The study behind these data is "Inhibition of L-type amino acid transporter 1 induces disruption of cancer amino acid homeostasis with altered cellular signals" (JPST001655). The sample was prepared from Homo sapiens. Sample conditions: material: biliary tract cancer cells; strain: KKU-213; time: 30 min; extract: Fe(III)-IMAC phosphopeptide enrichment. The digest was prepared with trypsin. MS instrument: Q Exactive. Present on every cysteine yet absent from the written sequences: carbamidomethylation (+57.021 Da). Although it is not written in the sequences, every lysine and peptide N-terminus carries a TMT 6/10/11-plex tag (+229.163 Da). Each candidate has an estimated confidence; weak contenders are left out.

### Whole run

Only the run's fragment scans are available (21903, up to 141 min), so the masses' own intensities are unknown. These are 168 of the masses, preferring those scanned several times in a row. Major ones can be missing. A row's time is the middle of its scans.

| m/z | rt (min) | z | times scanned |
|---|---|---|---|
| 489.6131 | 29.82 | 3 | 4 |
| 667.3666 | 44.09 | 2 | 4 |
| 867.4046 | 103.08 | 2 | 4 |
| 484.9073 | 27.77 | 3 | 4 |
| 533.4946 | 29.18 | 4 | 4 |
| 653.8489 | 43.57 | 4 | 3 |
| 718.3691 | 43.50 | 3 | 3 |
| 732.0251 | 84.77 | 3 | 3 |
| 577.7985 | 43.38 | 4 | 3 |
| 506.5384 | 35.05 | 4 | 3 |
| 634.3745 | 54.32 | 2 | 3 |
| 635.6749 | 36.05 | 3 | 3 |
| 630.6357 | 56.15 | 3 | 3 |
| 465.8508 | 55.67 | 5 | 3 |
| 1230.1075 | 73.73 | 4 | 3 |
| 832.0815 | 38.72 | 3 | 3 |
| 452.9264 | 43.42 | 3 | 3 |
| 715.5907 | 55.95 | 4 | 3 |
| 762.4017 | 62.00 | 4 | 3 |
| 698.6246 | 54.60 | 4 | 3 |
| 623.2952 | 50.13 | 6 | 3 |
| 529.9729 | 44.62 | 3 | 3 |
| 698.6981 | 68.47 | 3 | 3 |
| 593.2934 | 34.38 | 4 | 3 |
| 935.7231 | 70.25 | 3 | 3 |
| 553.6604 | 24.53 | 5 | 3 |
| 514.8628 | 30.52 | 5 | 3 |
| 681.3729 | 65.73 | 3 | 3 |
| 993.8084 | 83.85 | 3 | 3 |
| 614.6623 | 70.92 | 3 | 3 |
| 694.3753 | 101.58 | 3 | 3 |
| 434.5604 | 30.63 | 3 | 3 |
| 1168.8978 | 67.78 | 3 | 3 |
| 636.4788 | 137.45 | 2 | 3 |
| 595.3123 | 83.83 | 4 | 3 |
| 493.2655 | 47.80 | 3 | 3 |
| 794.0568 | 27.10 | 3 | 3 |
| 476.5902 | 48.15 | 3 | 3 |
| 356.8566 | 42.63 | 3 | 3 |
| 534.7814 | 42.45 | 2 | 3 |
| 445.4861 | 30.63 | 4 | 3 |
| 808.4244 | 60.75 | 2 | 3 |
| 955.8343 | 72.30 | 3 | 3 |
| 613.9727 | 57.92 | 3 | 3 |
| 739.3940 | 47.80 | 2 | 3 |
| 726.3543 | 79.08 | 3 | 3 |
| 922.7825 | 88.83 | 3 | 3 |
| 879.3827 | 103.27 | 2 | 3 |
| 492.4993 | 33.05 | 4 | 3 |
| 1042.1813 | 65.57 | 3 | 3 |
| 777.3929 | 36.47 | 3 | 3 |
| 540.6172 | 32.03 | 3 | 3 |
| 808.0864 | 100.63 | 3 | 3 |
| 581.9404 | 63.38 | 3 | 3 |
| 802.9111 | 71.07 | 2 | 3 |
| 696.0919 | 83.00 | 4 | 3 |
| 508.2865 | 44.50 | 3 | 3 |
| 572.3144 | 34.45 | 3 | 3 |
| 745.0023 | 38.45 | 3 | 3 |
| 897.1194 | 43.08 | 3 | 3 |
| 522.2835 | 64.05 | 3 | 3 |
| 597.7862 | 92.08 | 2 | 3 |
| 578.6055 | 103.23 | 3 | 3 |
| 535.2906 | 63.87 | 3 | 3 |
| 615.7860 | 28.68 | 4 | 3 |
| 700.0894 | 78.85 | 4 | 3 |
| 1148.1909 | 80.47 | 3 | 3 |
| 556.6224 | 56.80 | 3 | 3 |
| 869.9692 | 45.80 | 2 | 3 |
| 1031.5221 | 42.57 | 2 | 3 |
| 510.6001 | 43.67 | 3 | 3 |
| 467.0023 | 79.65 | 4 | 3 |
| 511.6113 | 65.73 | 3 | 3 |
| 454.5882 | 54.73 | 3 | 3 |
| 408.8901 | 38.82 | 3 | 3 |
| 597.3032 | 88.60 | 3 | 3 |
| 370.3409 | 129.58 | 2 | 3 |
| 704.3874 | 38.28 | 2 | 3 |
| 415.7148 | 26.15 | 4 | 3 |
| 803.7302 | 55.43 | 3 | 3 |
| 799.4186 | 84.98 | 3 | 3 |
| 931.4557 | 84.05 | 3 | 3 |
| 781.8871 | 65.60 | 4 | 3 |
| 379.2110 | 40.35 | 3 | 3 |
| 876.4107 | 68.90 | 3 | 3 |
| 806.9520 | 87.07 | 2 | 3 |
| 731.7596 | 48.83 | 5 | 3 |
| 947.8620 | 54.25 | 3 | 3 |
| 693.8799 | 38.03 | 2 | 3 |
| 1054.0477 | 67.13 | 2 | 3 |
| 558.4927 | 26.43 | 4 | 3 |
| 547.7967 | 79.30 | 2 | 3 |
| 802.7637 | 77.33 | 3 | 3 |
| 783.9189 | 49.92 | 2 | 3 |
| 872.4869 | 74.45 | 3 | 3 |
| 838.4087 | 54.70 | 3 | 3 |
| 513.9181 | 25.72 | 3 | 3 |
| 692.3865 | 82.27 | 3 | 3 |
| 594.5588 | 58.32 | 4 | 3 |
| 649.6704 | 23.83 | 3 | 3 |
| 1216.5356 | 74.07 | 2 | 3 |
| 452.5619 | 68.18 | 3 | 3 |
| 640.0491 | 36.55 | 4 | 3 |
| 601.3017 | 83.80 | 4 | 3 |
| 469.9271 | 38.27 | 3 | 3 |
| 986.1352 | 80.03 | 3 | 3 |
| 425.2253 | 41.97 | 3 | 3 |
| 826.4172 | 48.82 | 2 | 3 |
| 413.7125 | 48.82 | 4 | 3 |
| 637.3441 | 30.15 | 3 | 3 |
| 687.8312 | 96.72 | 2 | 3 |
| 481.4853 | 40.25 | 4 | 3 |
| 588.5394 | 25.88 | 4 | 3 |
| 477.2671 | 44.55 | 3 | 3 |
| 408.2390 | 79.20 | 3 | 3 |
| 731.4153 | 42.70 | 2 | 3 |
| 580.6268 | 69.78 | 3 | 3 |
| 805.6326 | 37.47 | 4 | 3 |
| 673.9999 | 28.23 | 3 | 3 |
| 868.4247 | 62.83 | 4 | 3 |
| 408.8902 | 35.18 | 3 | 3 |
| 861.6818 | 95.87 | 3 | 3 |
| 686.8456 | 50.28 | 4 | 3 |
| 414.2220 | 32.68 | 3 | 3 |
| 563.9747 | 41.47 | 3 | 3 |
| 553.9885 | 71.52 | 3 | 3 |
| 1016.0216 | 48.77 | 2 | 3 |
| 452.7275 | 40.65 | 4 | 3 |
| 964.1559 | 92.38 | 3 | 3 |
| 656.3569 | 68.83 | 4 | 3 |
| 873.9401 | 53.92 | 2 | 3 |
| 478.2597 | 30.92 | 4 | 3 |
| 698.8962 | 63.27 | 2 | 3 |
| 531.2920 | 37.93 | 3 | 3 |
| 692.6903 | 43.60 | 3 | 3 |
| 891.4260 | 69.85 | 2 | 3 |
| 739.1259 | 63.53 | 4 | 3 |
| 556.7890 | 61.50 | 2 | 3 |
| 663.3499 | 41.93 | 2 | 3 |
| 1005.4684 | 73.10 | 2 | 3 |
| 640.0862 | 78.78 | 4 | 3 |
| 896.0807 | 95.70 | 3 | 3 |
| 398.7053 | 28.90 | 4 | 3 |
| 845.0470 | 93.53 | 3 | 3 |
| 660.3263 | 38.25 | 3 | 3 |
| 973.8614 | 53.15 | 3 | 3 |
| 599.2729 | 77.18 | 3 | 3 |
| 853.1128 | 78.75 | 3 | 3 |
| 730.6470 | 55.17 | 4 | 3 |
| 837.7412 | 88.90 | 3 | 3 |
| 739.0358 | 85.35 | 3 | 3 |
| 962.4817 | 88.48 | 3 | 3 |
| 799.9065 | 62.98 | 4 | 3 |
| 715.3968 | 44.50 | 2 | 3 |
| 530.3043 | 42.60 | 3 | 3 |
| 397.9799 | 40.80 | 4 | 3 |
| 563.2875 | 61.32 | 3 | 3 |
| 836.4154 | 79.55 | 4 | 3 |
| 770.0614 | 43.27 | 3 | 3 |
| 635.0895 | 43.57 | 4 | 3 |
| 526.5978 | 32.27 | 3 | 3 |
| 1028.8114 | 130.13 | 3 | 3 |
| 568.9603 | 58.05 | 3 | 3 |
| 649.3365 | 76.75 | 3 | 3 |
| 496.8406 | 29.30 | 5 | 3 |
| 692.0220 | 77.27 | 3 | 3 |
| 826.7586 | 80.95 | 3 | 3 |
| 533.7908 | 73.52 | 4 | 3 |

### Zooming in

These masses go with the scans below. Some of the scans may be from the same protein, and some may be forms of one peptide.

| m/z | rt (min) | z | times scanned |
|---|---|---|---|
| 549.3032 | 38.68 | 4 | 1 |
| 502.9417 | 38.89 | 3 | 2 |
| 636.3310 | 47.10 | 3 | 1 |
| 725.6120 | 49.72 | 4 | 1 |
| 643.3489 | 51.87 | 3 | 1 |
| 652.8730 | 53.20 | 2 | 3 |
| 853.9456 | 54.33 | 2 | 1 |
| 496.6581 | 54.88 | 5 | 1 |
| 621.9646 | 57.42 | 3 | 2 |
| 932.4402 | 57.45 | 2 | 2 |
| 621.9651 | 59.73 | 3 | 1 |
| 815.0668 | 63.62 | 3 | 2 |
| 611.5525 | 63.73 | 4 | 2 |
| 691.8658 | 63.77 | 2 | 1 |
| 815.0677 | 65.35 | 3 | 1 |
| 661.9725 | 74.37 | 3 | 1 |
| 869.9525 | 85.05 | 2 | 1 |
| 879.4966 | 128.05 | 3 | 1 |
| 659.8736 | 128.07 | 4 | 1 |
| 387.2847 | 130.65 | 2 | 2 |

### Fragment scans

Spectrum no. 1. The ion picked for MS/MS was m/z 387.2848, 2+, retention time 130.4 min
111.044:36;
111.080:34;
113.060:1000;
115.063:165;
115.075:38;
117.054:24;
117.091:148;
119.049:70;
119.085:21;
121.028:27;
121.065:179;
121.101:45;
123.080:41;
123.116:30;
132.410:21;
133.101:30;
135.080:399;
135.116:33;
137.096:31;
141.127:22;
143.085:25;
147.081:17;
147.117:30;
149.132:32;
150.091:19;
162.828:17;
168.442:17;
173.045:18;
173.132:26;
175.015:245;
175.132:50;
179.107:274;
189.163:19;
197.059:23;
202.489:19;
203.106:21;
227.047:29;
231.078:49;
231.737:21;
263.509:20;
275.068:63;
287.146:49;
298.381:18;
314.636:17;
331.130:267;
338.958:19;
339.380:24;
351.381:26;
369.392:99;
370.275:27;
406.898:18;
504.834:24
Likeliest peptide: unidentified

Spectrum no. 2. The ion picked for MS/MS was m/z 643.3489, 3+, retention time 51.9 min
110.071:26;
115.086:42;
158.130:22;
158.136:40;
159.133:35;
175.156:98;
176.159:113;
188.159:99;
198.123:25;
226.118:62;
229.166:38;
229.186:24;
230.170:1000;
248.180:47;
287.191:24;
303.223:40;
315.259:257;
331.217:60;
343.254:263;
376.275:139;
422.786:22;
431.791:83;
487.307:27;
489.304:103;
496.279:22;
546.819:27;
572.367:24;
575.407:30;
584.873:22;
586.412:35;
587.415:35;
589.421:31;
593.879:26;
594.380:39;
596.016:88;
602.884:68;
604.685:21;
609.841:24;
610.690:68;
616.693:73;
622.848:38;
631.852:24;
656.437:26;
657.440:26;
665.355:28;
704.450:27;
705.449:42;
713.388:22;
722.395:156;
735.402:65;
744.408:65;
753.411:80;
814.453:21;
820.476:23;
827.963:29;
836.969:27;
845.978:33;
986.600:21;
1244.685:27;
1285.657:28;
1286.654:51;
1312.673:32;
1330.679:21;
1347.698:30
Likeliest peptide: LPQTS[Phospho]DDEKK
Assignment confidence: 0.70
Other contenders: LPQT[Phospho]SDDEKK (prob. 0.25)
The doubt is over which residue is modified.
Source protein: SRA stem-loop-interacting RNA-binding protein, mitochondrial (SLIRP, Q9GZT3)
Explained peaks, taking the likeliest candidate:
376.275	y1
431.791	y3^2
489.304	y4^2
546.819	y5^2
343.254	b1
422.786	y3-H2O^2
631.852	y7-H3PO4^2
744.408	y9-H3PO4^2
315.259	a1
610.690	prec-H3PO4^3
230.170	whole tag

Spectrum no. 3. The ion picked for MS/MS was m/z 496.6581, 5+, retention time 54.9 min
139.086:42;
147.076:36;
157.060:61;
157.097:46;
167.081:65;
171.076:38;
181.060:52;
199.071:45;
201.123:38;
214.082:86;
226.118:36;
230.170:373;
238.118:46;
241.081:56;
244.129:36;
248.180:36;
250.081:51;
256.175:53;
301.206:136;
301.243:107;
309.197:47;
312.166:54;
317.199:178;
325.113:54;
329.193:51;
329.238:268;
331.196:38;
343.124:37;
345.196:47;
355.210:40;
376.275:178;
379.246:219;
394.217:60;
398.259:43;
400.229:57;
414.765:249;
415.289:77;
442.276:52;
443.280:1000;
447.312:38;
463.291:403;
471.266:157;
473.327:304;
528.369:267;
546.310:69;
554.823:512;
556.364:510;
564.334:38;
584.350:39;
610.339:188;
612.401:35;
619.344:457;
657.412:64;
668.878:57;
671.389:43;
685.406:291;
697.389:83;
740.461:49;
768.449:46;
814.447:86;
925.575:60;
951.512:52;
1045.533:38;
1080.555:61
Likeliest peptide: VNLEESSGVENS[Phospho]PAGARPK
Assignment confidence: 0.99
Source protein: Sec1 family domain-containing protein 1 (SCFD1, Q8WVM8)
Explained peaks:
376.275	y1
473.327	y2
379.246	y5^2
414.765	y6^2
925.575	y7
463.291	y7^2
309.197	y7^3
329.238	b1
443.280	b2
556.364	b3
685.406	b4
814.447	b5
1045.533	b8
612.401	y3-NH3
740.461	y5-NH3
554.823	y9-H3PO4^2
619.344	y10-H3PO4^2
668.878	y11-H3PO4^2
697.389	y12-H3PO4^2
301.243	a1
415.289	a2
528.369	a3
657.412	a4
157.097	int. GV
226.118	int. PAG
244.129	int. SGV
230.170	whole tag

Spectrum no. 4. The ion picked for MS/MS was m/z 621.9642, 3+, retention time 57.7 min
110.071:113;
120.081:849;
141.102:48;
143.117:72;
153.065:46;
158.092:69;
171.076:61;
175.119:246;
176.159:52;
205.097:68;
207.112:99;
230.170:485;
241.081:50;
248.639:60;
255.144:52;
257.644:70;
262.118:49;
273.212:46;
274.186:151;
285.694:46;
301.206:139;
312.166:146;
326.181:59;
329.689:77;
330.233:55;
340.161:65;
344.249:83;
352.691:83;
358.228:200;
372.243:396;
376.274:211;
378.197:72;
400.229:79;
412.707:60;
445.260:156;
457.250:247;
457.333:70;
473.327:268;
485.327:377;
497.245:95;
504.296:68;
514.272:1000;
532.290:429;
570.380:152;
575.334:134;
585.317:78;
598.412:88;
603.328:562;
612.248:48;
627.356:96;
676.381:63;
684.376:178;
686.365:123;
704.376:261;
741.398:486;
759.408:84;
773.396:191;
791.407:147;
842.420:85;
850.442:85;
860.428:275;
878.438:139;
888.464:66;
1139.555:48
Likeliest peptide: QSSATSSFGGLGGGS[Phospho]VR
Assignment confidence: 0.99
Source protein: Keratin, type I cytoskeletal 19 (KRT19, P08727) (or a close relative)
Explained peaks:
175.119	y1
274.186	y2
612.248	y6
358.228	b1
445.260	b2
532.290	b3
603.328	b4
704.376	b5
791.407	b6
878.438	b7
1139.555	b10
158.092	y1-NH3
400.229	y4-H3PO4
457.250	y5-H3PO4
627.356	y7-H3PO4
684.376	y8-H3PO4
741.398	y9-H3PO4
888.464	y10-H3PO4
585.317	b4-H2O
686.365	b5-H2O
773.396	b6-H2O
860.428	b7-H2O
330.233	a1
504.296	a3
575.334	a4
676.381	a5
850.442	a7
205.097	int. FG
262.118	int. FGG
120.081	imm. F
230.170	whole tag

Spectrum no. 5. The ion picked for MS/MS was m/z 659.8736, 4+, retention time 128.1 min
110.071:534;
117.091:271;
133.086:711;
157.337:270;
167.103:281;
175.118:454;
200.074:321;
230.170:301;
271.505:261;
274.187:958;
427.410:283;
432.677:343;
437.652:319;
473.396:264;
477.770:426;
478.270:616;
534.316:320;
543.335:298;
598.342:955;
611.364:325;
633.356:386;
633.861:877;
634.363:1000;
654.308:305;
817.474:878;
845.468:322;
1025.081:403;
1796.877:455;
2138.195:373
Likeliest peptide: FGAQLAHIQALISGIEAQLGDVR
Assignment confidence: 0.90
Source protein: Keratin, type I cytoskeletal 19 (KRT19, P08727) (or a close relative)
Explained peaks:
175.118	y1
274.187	y2
633.356	b4
817.474	b6
477.770	b7^2
534.316	b8^2
598.342	b9^2
633.861	b10^2
110.071	imm. H
230.170	whole tag
634.363	b10^2 iso1

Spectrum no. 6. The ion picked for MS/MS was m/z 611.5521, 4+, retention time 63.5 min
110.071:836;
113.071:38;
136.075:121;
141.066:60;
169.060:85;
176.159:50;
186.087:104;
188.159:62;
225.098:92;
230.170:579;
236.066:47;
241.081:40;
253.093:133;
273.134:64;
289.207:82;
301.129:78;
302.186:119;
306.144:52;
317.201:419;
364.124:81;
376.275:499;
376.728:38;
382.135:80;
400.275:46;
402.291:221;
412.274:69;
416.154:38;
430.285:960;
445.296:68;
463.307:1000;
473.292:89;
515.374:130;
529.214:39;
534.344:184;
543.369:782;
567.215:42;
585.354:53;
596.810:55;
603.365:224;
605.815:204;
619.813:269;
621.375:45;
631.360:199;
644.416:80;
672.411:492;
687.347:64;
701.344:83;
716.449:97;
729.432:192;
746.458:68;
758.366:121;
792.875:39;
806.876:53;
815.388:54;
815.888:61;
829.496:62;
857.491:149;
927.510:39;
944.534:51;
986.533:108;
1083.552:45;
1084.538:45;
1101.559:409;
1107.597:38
Likeliest peptide: SLLEGQEDHYNNLS[Phospho]ASK
Assignment confidence: 0.99
Source protein: Keratin, type I cytoskeletal 19 (KRT19, P08727) (or a close relative)
Explained peaks:
376.275	y1
463.307	y2
534.344	y3
701.344	y4
317.201	b1
430.285	b2
543.369	b3
672.411	b4
729.432	b5
857.491	b6
986.533	b7
1101.559	b8
619.813	b9^2
758.366	b11^2
815.388	b12^2
445.296	y2-H2O
603.365	y4-H3PO4
302.186	y4-H3PO4^2
716.449	y5-H3PO4
944.534	y7-H3PO4
1107.597	y8-H3PO4
412.274	b2-H2O
1083.552	b8-H2O
1084.538	b8-NH3
806.876	b12-NH3^2
289.207	a1
402.291	a2
515.374	a3
644.416	a4
829.496	a6
186.087	int. GQ
225.098	int. DH-CO
253.093	int. DH
273.134	int. HY-CO
301.129	int. HY
364.124	int. EDH-H2O
382.135	int. EDH
416.154	int. DHY
529.214	int. HYNN
110.071	imm. H
136.075	imm. Y
230.170	whole tag
815.888	b12^2 iso1

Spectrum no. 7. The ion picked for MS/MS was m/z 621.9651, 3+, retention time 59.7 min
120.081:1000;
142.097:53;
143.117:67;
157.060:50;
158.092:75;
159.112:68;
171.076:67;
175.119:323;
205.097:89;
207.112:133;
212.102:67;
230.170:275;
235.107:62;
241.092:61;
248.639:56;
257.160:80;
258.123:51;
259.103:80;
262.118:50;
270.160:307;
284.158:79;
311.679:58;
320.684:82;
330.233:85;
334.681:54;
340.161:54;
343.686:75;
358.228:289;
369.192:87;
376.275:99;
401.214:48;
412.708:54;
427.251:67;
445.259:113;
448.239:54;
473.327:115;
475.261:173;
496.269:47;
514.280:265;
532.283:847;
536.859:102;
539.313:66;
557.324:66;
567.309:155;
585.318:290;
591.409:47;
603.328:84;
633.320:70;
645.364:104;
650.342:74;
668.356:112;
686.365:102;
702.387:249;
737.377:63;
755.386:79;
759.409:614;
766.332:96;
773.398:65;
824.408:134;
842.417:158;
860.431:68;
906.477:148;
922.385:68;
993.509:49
Same precursor as scan 4, but 2 min later. A modification may sit on another residue here, which would move the fragments between the two sites. Recurring here: scan 4's b1, b2 and y1.
Likeliest peptide: QSS[Phospho]ATSSFGGLGGGSVR
Assignment confidence: 0.85
Other contenders: QS[Phospho]SATSSFGGLGGGSVR (prob. 0.10)
The doubt is over which residue is modified.
Source protein: Keratin, type I cytoskeletal 19 (KRT19, P08727) (or a close relative)
Explained peaks, taking the likeliest candidate:
175.119	y1
475.261	y5
532.283	y6
645.364	y7
702.387	y8
759.409	y9
906.477	y10
993.509	y11
358.228	b1
445.259	b2
158.092	y1-NH3
257.160	y2-NH3
401.214	y4-NH3
427.251	b2-H2O
514.280	b3-H3PO4
585.318	b4-H3PO4
686.365	b5-H3PO4
766.332	b5-H2O
773.398	b6-H3PO4
860.431	b7-H3PO4
330.233	a1
205.097	int. FG
207.112	int. SF-CO
235.107	int. SF
259.103	int. GGGS
262.118	int. FGG
120.081	imm. F
230.170	whole tag

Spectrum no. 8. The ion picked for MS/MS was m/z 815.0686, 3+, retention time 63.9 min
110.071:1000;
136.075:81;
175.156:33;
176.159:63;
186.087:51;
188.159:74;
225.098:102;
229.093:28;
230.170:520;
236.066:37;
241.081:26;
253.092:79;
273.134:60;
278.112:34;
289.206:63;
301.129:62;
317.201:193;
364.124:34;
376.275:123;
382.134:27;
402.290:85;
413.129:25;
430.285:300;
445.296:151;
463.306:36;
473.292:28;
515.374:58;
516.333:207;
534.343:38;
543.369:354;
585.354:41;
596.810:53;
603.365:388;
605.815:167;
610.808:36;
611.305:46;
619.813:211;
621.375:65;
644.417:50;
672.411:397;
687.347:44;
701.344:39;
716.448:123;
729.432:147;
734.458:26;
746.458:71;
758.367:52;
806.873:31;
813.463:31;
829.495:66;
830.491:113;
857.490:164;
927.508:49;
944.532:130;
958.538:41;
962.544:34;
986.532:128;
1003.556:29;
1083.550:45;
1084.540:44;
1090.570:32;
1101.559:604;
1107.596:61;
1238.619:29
Same neutral mass as scan 6, in a different charge state and at about the same time. Shared peaks include that scan's b7, b8, b9^2, b11^2, y1, y2, y3 and y4.
Likeliest peptide: SLLEGQEDHYNNLS[Phospho]ASK
Assignment confidence: 0.55
Other contenders: SLLEGQEDHYNNLSAS[Phospho]K (prob. 0.45)
The doubt is over which residue is modified.
Source protein: Keratin, type I cytoskeletal 19 (KRT19, P08727) (or a close relative)
Explained peaks, taking the likeliest candidate:
376.275	y1
463.306	y2
534.343	y3
701.344	y4
317.201	b1
430.285	b2
543.369	b3
672.411	b4
729.432	b5
857.490	b6
986.532	b7
1101.559	b8
1238.619	b9
619.813	b9^2
758.367	b11^2
445.296	y2-H2O
516.333	y3-H2O
603.365	y4-H3PO4
716.448	y5-H3PO4
830.491	y6-H3PO4
944.532	y7-H3PO4
1107.596	y8-H3PO4
1083.550	b8-H2O
1084.540	b8-NH3
610.808	b9-H2O^2
611.305	b9-NH3^2
806.873	b12-NH3^2
289.206	a1
402.290	a2
515.374	a3
644.417	a4
829.495	a6
958.538	a7
186.087	int. GQ
225.098	int. DH-CO
229.093	int. NN
253.092	int. DH
273.134	int. HY-CO
278.112	int. YN
301.129	int. HY
364.124	int. EDH-H2O
382.134	int. EDH
110.071	imm. H
136.075	imm. Y
230.170	whole tag

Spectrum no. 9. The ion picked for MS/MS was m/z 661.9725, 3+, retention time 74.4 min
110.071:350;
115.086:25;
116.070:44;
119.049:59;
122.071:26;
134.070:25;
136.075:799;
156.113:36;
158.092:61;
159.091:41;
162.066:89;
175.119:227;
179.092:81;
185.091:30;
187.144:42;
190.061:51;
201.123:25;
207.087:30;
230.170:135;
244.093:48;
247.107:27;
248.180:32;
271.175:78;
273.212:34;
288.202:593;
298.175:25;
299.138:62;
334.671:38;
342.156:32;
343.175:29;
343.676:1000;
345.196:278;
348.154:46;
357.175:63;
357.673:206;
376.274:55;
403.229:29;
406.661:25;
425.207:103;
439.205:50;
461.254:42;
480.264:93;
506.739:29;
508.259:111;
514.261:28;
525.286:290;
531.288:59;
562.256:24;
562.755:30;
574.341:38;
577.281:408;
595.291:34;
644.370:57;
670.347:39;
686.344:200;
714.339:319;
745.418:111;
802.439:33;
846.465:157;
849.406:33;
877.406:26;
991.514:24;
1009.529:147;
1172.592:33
Likeliest peptide: DYS[Phospho]HYYTTIQDLR
Assignment confidence: 0.99
Source protein: Keratin, type I cytoskeletal 19 (KRT19, P08727) (or a close relative)
Explained peaks:
175.119	y1
288.202	y2
403.229	y3
531.288	y4
644.370	y5
745.418	y6
846.465	y7
1009.529	y8
1172.592	y9
345.196	b1
508.259	b2
406.661	b4^2
158.092	y1-NH3
271.175	y2-NH3
514.261	y4-NH3
991.514	y8-H2O
577.281	b3-H3PO4
714.339	b4-H3PO4
357.673	b4-H3PO4^2
877.406	b5-H3PO4
439.205	b5-H3PO4^2
480.264	a2
244.093	int. QD
357.175	int. IQD
110.071	imm. H
136.075	imm. Y
230.170	whole tag

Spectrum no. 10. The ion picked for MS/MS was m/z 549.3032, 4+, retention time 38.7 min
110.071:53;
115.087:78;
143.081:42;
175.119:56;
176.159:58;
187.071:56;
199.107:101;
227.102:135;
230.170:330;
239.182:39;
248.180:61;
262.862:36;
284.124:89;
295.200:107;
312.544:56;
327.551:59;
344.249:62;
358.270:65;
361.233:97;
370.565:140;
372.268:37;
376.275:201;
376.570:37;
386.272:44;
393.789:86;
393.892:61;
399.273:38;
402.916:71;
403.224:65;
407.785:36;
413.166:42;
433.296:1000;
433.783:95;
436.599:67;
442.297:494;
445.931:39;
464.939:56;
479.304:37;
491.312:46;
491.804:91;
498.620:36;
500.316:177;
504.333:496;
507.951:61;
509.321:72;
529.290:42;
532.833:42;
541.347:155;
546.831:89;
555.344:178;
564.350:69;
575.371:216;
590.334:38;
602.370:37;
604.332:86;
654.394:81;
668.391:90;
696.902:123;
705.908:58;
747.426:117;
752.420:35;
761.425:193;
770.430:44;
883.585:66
Likeliest peptide: RKAS[Phospho]PEPEGEAAGK
Assignment confidence: 0.99
Source protein: Interferon regulatory factor 2-binding protein 1 (IRF2BP1, Q8IU81)
Explained peaks:
376.275	y1
433.296	y2
504.333	y3
575.371	y4
386.272	b1
372.268	b2^2
407.785	b3^2
604.332	b6^2
403.224	b6^3
399.273	b3-NH3^2
883.585	b4-H3PO4
442.297	b4-H3PO4^2
555.344	b6-H3PO4^2
668.391	b8-H3PO4^2
696.902	b9-H3PO4^2
115.087	int. AA-CO
143.081	int. AA
187.071	int. EG
199.107	int. PE-CO
227.102	int. PE
284.124	int. PEG
413.166	int. EPEG
230.170	whole tag

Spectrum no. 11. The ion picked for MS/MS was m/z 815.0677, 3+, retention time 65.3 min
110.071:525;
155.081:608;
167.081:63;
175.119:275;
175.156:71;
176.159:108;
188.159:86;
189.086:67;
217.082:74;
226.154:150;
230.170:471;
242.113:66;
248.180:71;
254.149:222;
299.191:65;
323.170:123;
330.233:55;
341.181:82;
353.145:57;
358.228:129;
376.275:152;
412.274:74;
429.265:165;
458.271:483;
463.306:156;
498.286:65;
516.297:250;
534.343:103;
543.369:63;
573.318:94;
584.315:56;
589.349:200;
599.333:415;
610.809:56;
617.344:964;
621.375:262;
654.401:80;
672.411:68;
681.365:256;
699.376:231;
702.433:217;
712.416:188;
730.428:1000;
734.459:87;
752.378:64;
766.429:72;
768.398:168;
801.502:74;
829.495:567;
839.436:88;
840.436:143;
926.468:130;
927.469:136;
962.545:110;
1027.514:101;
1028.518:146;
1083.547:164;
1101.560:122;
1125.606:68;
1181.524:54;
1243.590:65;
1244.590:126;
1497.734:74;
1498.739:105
Same neutral mass as scan 6, at another charge, but 2 min later. A modification may sit on another residue here, which would move the fragments between the two sites. The peaks in common include that scan's y1, y2 and y3.
Likeliest peptide: S[Phospho]LLEGQEDHYNNLSASK
Assignment confidence: 0.99
Source protein: Keratin, type I cytoskeletal 19 (KRT19, P08727) (or a close relative)
Explained peaks:
376.275	y1
463.306	y2
534.343	y3
621.375	y4
734.459	y5
962.545	y7
1125.606	y8
752.378	b4
1181.524	b8
412.274	b2-H3PO4
654.401	b4-H3PO4
1083.547	b8-H3PO4
610.809	b9-H3PO4^2
110.071	imm. H
230.170	whole tag

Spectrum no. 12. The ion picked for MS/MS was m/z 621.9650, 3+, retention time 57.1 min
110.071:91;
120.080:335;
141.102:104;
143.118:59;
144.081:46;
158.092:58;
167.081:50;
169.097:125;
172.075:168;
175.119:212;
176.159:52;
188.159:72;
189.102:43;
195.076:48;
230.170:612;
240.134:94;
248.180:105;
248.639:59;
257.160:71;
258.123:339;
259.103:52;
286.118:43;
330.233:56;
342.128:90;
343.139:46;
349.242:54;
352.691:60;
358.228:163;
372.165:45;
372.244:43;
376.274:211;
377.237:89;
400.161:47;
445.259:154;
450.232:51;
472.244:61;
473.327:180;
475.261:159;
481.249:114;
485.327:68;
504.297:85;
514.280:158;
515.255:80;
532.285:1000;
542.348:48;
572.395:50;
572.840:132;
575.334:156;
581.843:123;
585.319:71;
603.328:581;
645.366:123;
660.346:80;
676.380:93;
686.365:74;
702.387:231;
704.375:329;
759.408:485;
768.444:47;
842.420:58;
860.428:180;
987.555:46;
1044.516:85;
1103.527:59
Same precursor as scan 7, but 3 min earlier. A modification may sit on another residue here, which would move the fragments between the two sites. The peaks in common include scan 7's b1, b2, y1, y5, y7, y8 and y9.
Likeliest peptide: QSSATS[Phospho]SFGGLGGGSVR
Assignment confidence: 0.60
Other contenders: QSSATSS[Phospho]FGGLGGGSVR (prob. 0.40)
The doubt is over which residue is modified.
Source protein: Keratin, type I cytoskeletal 19 (KRT19, P08727) (or a close relative)
Explained peaks, taking the likeliest candidate:
175.119	y1
475.261	y5
645.366	y7
702.387	y8
759.408	y9
358.228	b1
445.259	b2
603.328	b4
704.375	b5
158.092	y1-NH3
257.160	y2-NH3
515.255	y6-NH3
514.280	b3-H2O
585.319	b4-H2O
686.365	b5-H2O
860.428	b7-H3PO4
330.233	a1
504.297	a3
575.334	a4
676.380	a5
259.103	int. GGGS
120.080	imm. F
230.170	whole tag

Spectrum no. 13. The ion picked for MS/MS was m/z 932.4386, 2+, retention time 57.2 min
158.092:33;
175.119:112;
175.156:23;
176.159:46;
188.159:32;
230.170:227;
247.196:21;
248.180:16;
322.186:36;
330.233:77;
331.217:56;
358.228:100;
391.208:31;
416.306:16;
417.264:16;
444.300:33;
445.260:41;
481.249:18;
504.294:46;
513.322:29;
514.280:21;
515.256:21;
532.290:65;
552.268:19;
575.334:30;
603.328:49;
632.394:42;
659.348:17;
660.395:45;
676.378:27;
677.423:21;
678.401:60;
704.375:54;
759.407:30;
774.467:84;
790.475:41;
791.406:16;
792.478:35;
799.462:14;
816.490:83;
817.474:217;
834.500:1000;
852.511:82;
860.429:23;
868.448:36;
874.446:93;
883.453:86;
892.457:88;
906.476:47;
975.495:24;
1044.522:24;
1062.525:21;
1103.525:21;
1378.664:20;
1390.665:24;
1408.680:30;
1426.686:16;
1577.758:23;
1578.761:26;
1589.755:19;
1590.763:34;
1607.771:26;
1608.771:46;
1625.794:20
Same neutral mass as scan 4, in a different charge state. A modification may sit on another residue here, which would move the fragments between the two sites. Shared peaks include that scan's b1, b2, b3, b4, b5, b6 and y1.
Likeliest peptide: QSSATSS[Phospho]FGGLGGGSVR
Assignment confidence: 0.90
Source protein: Keratin, type I cytoskeletal 19 (KRT19, P08727) (or a close relative)
Explained peaks:
175.119	y1
759.407	y9
906.476	y10
358.228	b1
445.260	b2
532.290	b3
603.328	b4
704.375	b5
791.406	b6
158.092	y1-NH3
515.256	y6-NH3
975.495	y11-H3PO4
1062.525	y12-H3PO4
1408.680	y16-H3PO4
514.280	b3-H2O
860.429	b7-H3PO4
330.233	a1
417.264	a2
504.294	a3
575.334	a4
676.378	a5
883.453	prec-H3PO4^2
230.170	whole tag

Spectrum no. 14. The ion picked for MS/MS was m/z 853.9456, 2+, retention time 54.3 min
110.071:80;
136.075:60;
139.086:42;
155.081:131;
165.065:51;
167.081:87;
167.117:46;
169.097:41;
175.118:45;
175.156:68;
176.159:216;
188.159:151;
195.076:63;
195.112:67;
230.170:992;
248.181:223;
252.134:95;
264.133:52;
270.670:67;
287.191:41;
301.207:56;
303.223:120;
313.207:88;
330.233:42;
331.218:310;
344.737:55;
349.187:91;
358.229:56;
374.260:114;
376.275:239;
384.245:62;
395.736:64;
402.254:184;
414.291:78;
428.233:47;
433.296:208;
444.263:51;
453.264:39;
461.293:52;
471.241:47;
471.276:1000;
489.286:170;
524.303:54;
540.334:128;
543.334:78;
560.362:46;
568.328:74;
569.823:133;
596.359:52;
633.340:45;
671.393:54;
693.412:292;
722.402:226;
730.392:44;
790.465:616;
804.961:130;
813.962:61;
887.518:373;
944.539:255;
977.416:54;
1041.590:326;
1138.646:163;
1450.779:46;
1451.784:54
Likeliest peptide: TAS[Phospho]PPGPPPYGK
Assignment confidence: 0.99
Source protein: Atrophin-1 (ATN1, P54259)
Explained peaks:
376.275	y1
433.296	y2
596.359	y3
693.412	y4
790.465	y5
887.518	y6
444.263	y6^2
944.539	y7
1041.590	y8
1138.646	y9
569.823	y9^2
331.218	b1
402.254	b2
384.245	b2-H2O
471.276	b3-H3PO4
568.328	b4-H3PO4
722.402	b6-H3PO4
303.223	a1
374.260	a2
804.961	prec-H3PO4^2
155.081	int. PG
167.117	int. PP-CO
195.112	int. PP
252.134	int. PPG
349.187	int. PPGP
136.075	imm. Y
230.170	whole tag

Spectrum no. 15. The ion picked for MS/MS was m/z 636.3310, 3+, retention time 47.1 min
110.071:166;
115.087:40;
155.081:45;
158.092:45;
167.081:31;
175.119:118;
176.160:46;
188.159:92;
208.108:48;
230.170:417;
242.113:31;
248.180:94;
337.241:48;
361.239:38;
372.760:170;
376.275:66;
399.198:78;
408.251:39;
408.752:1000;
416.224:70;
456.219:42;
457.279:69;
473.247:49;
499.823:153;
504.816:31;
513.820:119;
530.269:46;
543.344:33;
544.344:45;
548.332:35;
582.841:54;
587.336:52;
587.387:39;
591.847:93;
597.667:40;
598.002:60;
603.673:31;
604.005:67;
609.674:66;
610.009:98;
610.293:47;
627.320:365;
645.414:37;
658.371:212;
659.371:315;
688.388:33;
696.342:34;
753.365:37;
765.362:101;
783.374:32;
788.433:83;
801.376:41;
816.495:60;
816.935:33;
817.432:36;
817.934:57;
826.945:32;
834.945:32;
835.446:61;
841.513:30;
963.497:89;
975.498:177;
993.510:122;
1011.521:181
Likeliest peptide: GGKDPLSS[Phospho]PGGPGSR
Assignment confidence: 0.55
Other contenders: GGKDPLS[Phospho]SPGGPGSR (prob. 0.45)
The doubt is over which residue is modified.
Source protein: Echinoderm microtubule-associated protein-like 3 (EML3, Q32P44)
Explained peaks, taking the likeliest candidate:
175.119	y1
416.224	y4
473.247	y5
530.269	y6
627.320	y7
816.495	b4
408.752	b4^2
457.279	b5^2
513.820	b6^2
158.092	y1-NH3
399.198	y4-NH3
456.219	y5-NH3
610.293	y7-NH3
696.342	y8-H3PO4
783.374	y9-H3PO4
993.510	y11-H3PO4
504.816	b6-H2O^2
548.332	b7-H2O^2
591.847	b8-H3PO4^2
603.673	prec-H3PO4^3
155.081	int. PG
242.113	int. PGS
230.170	whole tag

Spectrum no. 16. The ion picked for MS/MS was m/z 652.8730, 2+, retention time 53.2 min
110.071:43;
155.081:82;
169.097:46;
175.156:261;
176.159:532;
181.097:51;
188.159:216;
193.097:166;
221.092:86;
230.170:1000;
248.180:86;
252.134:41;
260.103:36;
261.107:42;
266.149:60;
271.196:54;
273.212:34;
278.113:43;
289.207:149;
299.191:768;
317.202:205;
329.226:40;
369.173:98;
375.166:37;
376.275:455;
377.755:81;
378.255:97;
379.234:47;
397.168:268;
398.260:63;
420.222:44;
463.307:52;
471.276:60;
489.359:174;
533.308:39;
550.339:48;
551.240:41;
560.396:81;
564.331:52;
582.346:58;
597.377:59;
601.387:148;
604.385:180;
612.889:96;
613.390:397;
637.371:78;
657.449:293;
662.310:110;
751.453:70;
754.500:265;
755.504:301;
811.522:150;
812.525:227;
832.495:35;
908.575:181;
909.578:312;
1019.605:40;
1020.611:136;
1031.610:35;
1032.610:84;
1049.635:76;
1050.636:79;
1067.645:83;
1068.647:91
Likeliest peptide: S[Phospho]PGPPALK
Assignment confidence: 0.99
Source protein: Interferon regulatory factor 2-binding protein 1 (IRF2BP1, Q8IU81)
Explained peaks:
376.275	y1
489.359	y2
560.396	y3
657.449	y4
329.226	y4^2
754.500	y5
377.755	y5^2
811.522	y6
908.575	y7
397.168	b1
551.240	b3
369.173	a1
252.134	int. PGP
266.149	int. PPA
379.234	int. PPAL
420.222	int. PGPPA
533.308	int. PGPPAL
230.170	whole tag

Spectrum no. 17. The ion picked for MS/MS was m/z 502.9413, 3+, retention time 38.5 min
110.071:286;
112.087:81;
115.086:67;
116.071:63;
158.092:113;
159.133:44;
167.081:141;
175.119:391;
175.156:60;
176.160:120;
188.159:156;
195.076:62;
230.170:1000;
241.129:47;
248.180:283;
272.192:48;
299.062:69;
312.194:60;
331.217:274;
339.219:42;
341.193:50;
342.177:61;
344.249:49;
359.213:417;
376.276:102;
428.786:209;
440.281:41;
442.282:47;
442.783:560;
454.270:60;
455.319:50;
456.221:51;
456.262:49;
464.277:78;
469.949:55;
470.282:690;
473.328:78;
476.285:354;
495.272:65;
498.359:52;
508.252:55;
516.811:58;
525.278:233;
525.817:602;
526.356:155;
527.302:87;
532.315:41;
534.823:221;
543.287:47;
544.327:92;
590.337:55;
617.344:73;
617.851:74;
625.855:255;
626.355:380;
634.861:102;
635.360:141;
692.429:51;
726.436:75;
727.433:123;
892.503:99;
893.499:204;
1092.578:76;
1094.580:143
Likeliest peptide: EPAKPS[Phospho]PSR
Assignment confidence: 0.60
Other contenders: EPAKPSPS[Phospho]R (prob. 0.35)
The doubt is over which residue is modified.
Source protein: RalA-binding protein 1 (RALBP1, Q15311)
Explained peaks, taking the likeliest candidate:
175.119	y1
359.213	b1
456.262	b2
527.302	b3
442.783	b4^2
158.092	y1-NH3
341.193	y3-H2O
342.177	y3-NH3
525.278	y5-H3PO4
525.817	b6-H3PO4^2
331.217	a1
470.282	prec-H3PO4^3
526.356	int. PAK
112.087	imm. R-NH3
230.170	whole tag

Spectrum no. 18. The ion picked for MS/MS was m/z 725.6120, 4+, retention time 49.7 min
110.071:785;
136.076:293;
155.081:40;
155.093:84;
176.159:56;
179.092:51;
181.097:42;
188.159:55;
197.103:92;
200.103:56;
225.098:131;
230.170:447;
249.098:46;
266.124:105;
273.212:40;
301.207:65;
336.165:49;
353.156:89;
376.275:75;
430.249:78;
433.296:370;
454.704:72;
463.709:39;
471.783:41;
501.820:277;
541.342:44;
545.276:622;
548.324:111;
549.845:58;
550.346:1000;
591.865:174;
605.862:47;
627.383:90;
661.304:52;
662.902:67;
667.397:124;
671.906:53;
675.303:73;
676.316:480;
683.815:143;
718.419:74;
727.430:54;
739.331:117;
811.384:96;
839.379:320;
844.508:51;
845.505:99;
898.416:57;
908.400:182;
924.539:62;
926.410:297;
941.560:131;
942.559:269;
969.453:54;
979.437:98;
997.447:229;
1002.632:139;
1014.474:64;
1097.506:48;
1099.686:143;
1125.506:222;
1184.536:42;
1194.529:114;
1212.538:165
Likeliest peptide: AEDMYSAQSHQAAT[Phospho]PPKDGK
Assignment confidence: 0.99
Source protein: G-protein coupled receptor family C group 5 member C (GPRC5C, Q9NQ84)
Explained peaks:
376.275	y1
433.296	y2
548.324	y3
1002.632	y5
501.820	y5^2
1099.686	y6
550.346	y6^2
301.207	b1
430.249	b2
545.276	b3
676.316	b4
839.379	b5
926.410	b6
997.447	b7
1125.506	b8
1212.538	b9
675.303	b10^2
739.331	b11^2
541.342	y6-H2O^2
591.865	y7-H3PO4^2
627.383	y8-H3PO4^2
662.902	y9-H3PO4^2
908.400	b6-H2O
979.437	b7-H2O
1194.529	b9-H2O
273.212	a1
811.384	a5
898.416	a6
969.453	a7
1097.506	a8
1184.536	a9
197.103	int. SH-CO
200.103	int. AQ
225.098	int. SH
266.124	int. HQ
353.156	int. QSH
667.397	int. PPKD
110.071	imm. H
136.076	imm. Y
230.170	whole tag

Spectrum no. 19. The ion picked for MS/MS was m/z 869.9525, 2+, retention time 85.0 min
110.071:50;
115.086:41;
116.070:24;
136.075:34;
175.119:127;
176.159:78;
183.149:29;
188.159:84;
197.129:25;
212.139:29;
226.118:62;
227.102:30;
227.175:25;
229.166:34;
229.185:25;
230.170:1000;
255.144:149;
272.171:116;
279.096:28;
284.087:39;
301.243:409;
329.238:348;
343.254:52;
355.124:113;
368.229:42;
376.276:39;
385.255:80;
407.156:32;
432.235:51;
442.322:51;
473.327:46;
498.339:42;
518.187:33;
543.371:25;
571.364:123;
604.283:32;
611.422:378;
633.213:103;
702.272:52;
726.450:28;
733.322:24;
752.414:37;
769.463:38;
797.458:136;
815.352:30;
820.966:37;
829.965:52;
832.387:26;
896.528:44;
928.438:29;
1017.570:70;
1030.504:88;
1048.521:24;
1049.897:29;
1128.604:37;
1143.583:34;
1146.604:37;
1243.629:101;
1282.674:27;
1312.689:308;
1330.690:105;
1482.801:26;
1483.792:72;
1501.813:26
Likeliest peptide: VPS[Phospho]EGAYDIILPR
Assignment confidence: 0.99
Source protein: G-protein coupled receptor family C group 5 member C (GPRC5C, Q9NQ84)
Explained peaks:
175.119	y1
272.171	y2
385.255	y3
498.339	y4
611.422	y5
726.450	y6
1017.570	y9
1146.604	y10
329.238	b1
255.144	y2-NH3
368.229	y3-NH3
1128.604	y10-H2O
1312.689	y12-H3PO4
752.414	b6-H3PO4
1030.504	b8-H3PO4
1143.583	b9-H3PO4
301.243	a1
820.966	prec-H3PO4^2
227.175	int. II
279.096	int. YD
407.156	int. GAYD
136.075	imm. Y
230.170	whole tag

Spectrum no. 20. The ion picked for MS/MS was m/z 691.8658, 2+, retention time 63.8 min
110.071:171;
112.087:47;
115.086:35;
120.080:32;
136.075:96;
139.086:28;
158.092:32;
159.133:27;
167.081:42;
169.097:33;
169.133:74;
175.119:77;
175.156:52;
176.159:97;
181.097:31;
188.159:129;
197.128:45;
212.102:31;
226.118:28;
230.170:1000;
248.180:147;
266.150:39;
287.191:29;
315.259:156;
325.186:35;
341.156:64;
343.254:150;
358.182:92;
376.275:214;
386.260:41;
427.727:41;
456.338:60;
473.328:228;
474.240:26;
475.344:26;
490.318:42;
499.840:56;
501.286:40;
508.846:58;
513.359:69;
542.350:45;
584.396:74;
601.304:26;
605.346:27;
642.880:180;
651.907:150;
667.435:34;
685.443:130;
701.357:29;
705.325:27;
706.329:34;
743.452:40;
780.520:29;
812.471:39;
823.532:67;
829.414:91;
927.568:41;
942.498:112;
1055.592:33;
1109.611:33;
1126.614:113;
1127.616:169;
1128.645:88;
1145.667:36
Likeliest peptide: ILGATIENS[Phospho]R
Assignment confidence: 0.99
Source protein: Keratin, type I cytoskeletal 19 (KRT19, P08727) (or a close relative)
Explained peaks:
175.119	y1
343.254	b1
456.338	b2
513.359	b3
584.396	b4
685.443	b5
927.568	b7
158.092	y1-NH3
358.182	y3-H3PO4
701.357	y6-H3PO4
829.414	y8-H3PO4
942.498	y9-H3PO4
667.435	b5-H2O
780.520	b6-H2O
315.259	a1
642.880	prec-H3PO4^2
112.087	imm. R-NH3
230.170	whole tag

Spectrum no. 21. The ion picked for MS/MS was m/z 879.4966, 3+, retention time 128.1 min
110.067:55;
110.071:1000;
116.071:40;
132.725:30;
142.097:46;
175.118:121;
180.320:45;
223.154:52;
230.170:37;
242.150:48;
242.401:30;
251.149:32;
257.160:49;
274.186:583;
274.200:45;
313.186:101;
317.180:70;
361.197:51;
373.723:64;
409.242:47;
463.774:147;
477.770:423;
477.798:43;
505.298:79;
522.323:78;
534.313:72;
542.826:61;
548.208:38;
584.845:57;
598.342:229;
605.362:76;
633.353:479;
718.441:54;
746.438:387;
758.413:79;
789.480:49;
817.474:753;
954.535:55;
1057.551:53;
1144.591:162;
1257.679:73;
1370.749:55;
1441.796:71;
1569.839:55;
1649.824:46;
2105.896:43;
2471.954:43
Same neutral mass as scan 5, in a different charge state and at about the same time. Shared peaks include that scan's b4, b6, b7^2, b8^2, b9^2, y1 and y2.
Likeliest peptide: FGAQLAHIQALISGIEAQLGDVR
Assignment confidence: 0.99
Source protein: Keratin, type I cytoskeletal 19 (KRT19, P08727) (or a close relative)
Explained peaks:
175.118	y1
274.186	y2
758.413	y7
1057.551	y10
1144.591	y11
1257.679	y12
1370.749	y13
1441.796	y14
505.298	b3
633.353	b4
746.438	b5
817.474	b6
954.535	b7
477.770	b7^2
534.313	b8^2
598.342	b9^2
257.160	y2-NH3
605.362	a4
718.441	a5
789.480	a6
223.154	int. HI-CO
242.150	int. QL
251.149	int. HI
313.186	int. AQL
110.071	imm. H
230.170	whole tag

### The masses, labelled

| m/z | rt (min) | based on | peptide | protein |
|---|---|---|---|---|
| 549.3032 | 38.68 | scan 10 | RKAS[Phospho]PEPEGEAAGK | IRF2BP1 |
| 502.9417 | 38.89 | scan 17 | EPAKPS[Phospho]PSR (site uncertain) | RALBP1 |
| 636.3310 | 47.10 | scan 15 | GGKDPLSS[Phospho]PGGPGSR (site uncertain) | EML3 |
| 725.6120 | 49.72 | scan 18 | AEDMYSAQSHQAAT[Phospho]PPKDGK | GPRC5C |
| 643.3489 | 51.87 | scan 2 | LPQTS[Phospho]DDEKK (site uncertain) | SLIRP |
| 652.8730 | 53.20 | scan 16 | S[Phospho]PGPPALK | IRF2BP1 |
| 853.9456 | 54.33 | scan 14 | TAS[Phospho]PPGPPPYGK | ATN1 |
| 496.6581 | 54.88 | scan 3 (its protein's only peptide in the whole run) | VNLEESSGVENS[Phospho]PAGARPK | SCFD1 (rests on one peptide) |
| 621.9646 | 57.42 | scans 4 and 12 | QSSATSSFGGLGGGS[Phospho]VR | KRT19 (or a close relative) |
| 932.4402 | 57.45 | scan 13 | QSSATSS[Phospho]FGGLGGGSVR | KRT19 (or a close relative) |
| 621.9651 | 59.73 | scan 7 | QSS[Phospho]ATSSFGGLGGGSVR (site uncertain) | KRT19 (or a close relative) |
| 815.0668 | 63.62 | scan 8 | SLLEGQEDHYNNLS[Phospho]ASK (site uncertain) | KRT19 (or a close relative) |
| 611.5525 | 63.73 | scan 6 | SLLEGQEDHYNNLS[Phospho]ASK | KRT19 (or a close relative) |
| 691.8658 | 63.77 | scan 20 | ILGATIENS[Phospho]R | KRT19 (or a close relative) |
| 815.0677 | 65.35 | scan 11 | S[Phospho]LLEGQEDHYNNLSASK | KRT19 (or a close relative) |
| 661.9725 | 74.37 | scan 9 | DYS[Phospho]HYYTTIQDLR | KRT19 (or a close relative) |
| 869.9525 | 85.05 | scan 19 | VPS[Phospho]EGAYDIILPR | GPRC5C |
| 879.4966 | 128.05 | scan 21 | FGAQLAHIQALISGIEAQLGDVR | KRT19 (or a close relative) |
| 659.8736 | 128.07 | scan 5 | FGAQLAHIQALISGIEAQLGDVR | KRT19 (or a close relative) |
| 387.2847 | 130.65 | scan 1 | no label | - |

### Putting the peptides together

- Scans 4, 5, 6, 7, 8, 9, 11, 12, 13, 20 and 21: 5 peptides of Keratin, type I cytoskeletal 19 (KRT19, P08727). These scans cover residues 8-24, 126-138, 141-150, 331-353 and 382-398 of its 400 residues.
- Scans 10 and 16: 2 peptides of Interferon regulatory factor 2-binding protein 1 (IRF2BP1, Q8IU81). These scans cover residues 66-73 and 381-394 of its 584 residues.
- Scans 18 and 19: 2 peptides of G-protein coupled receptor family C group 5 member C (GPRC5C, Q9NQ84). These scans cover residues 381-393 and 410-429 of its 441 residues.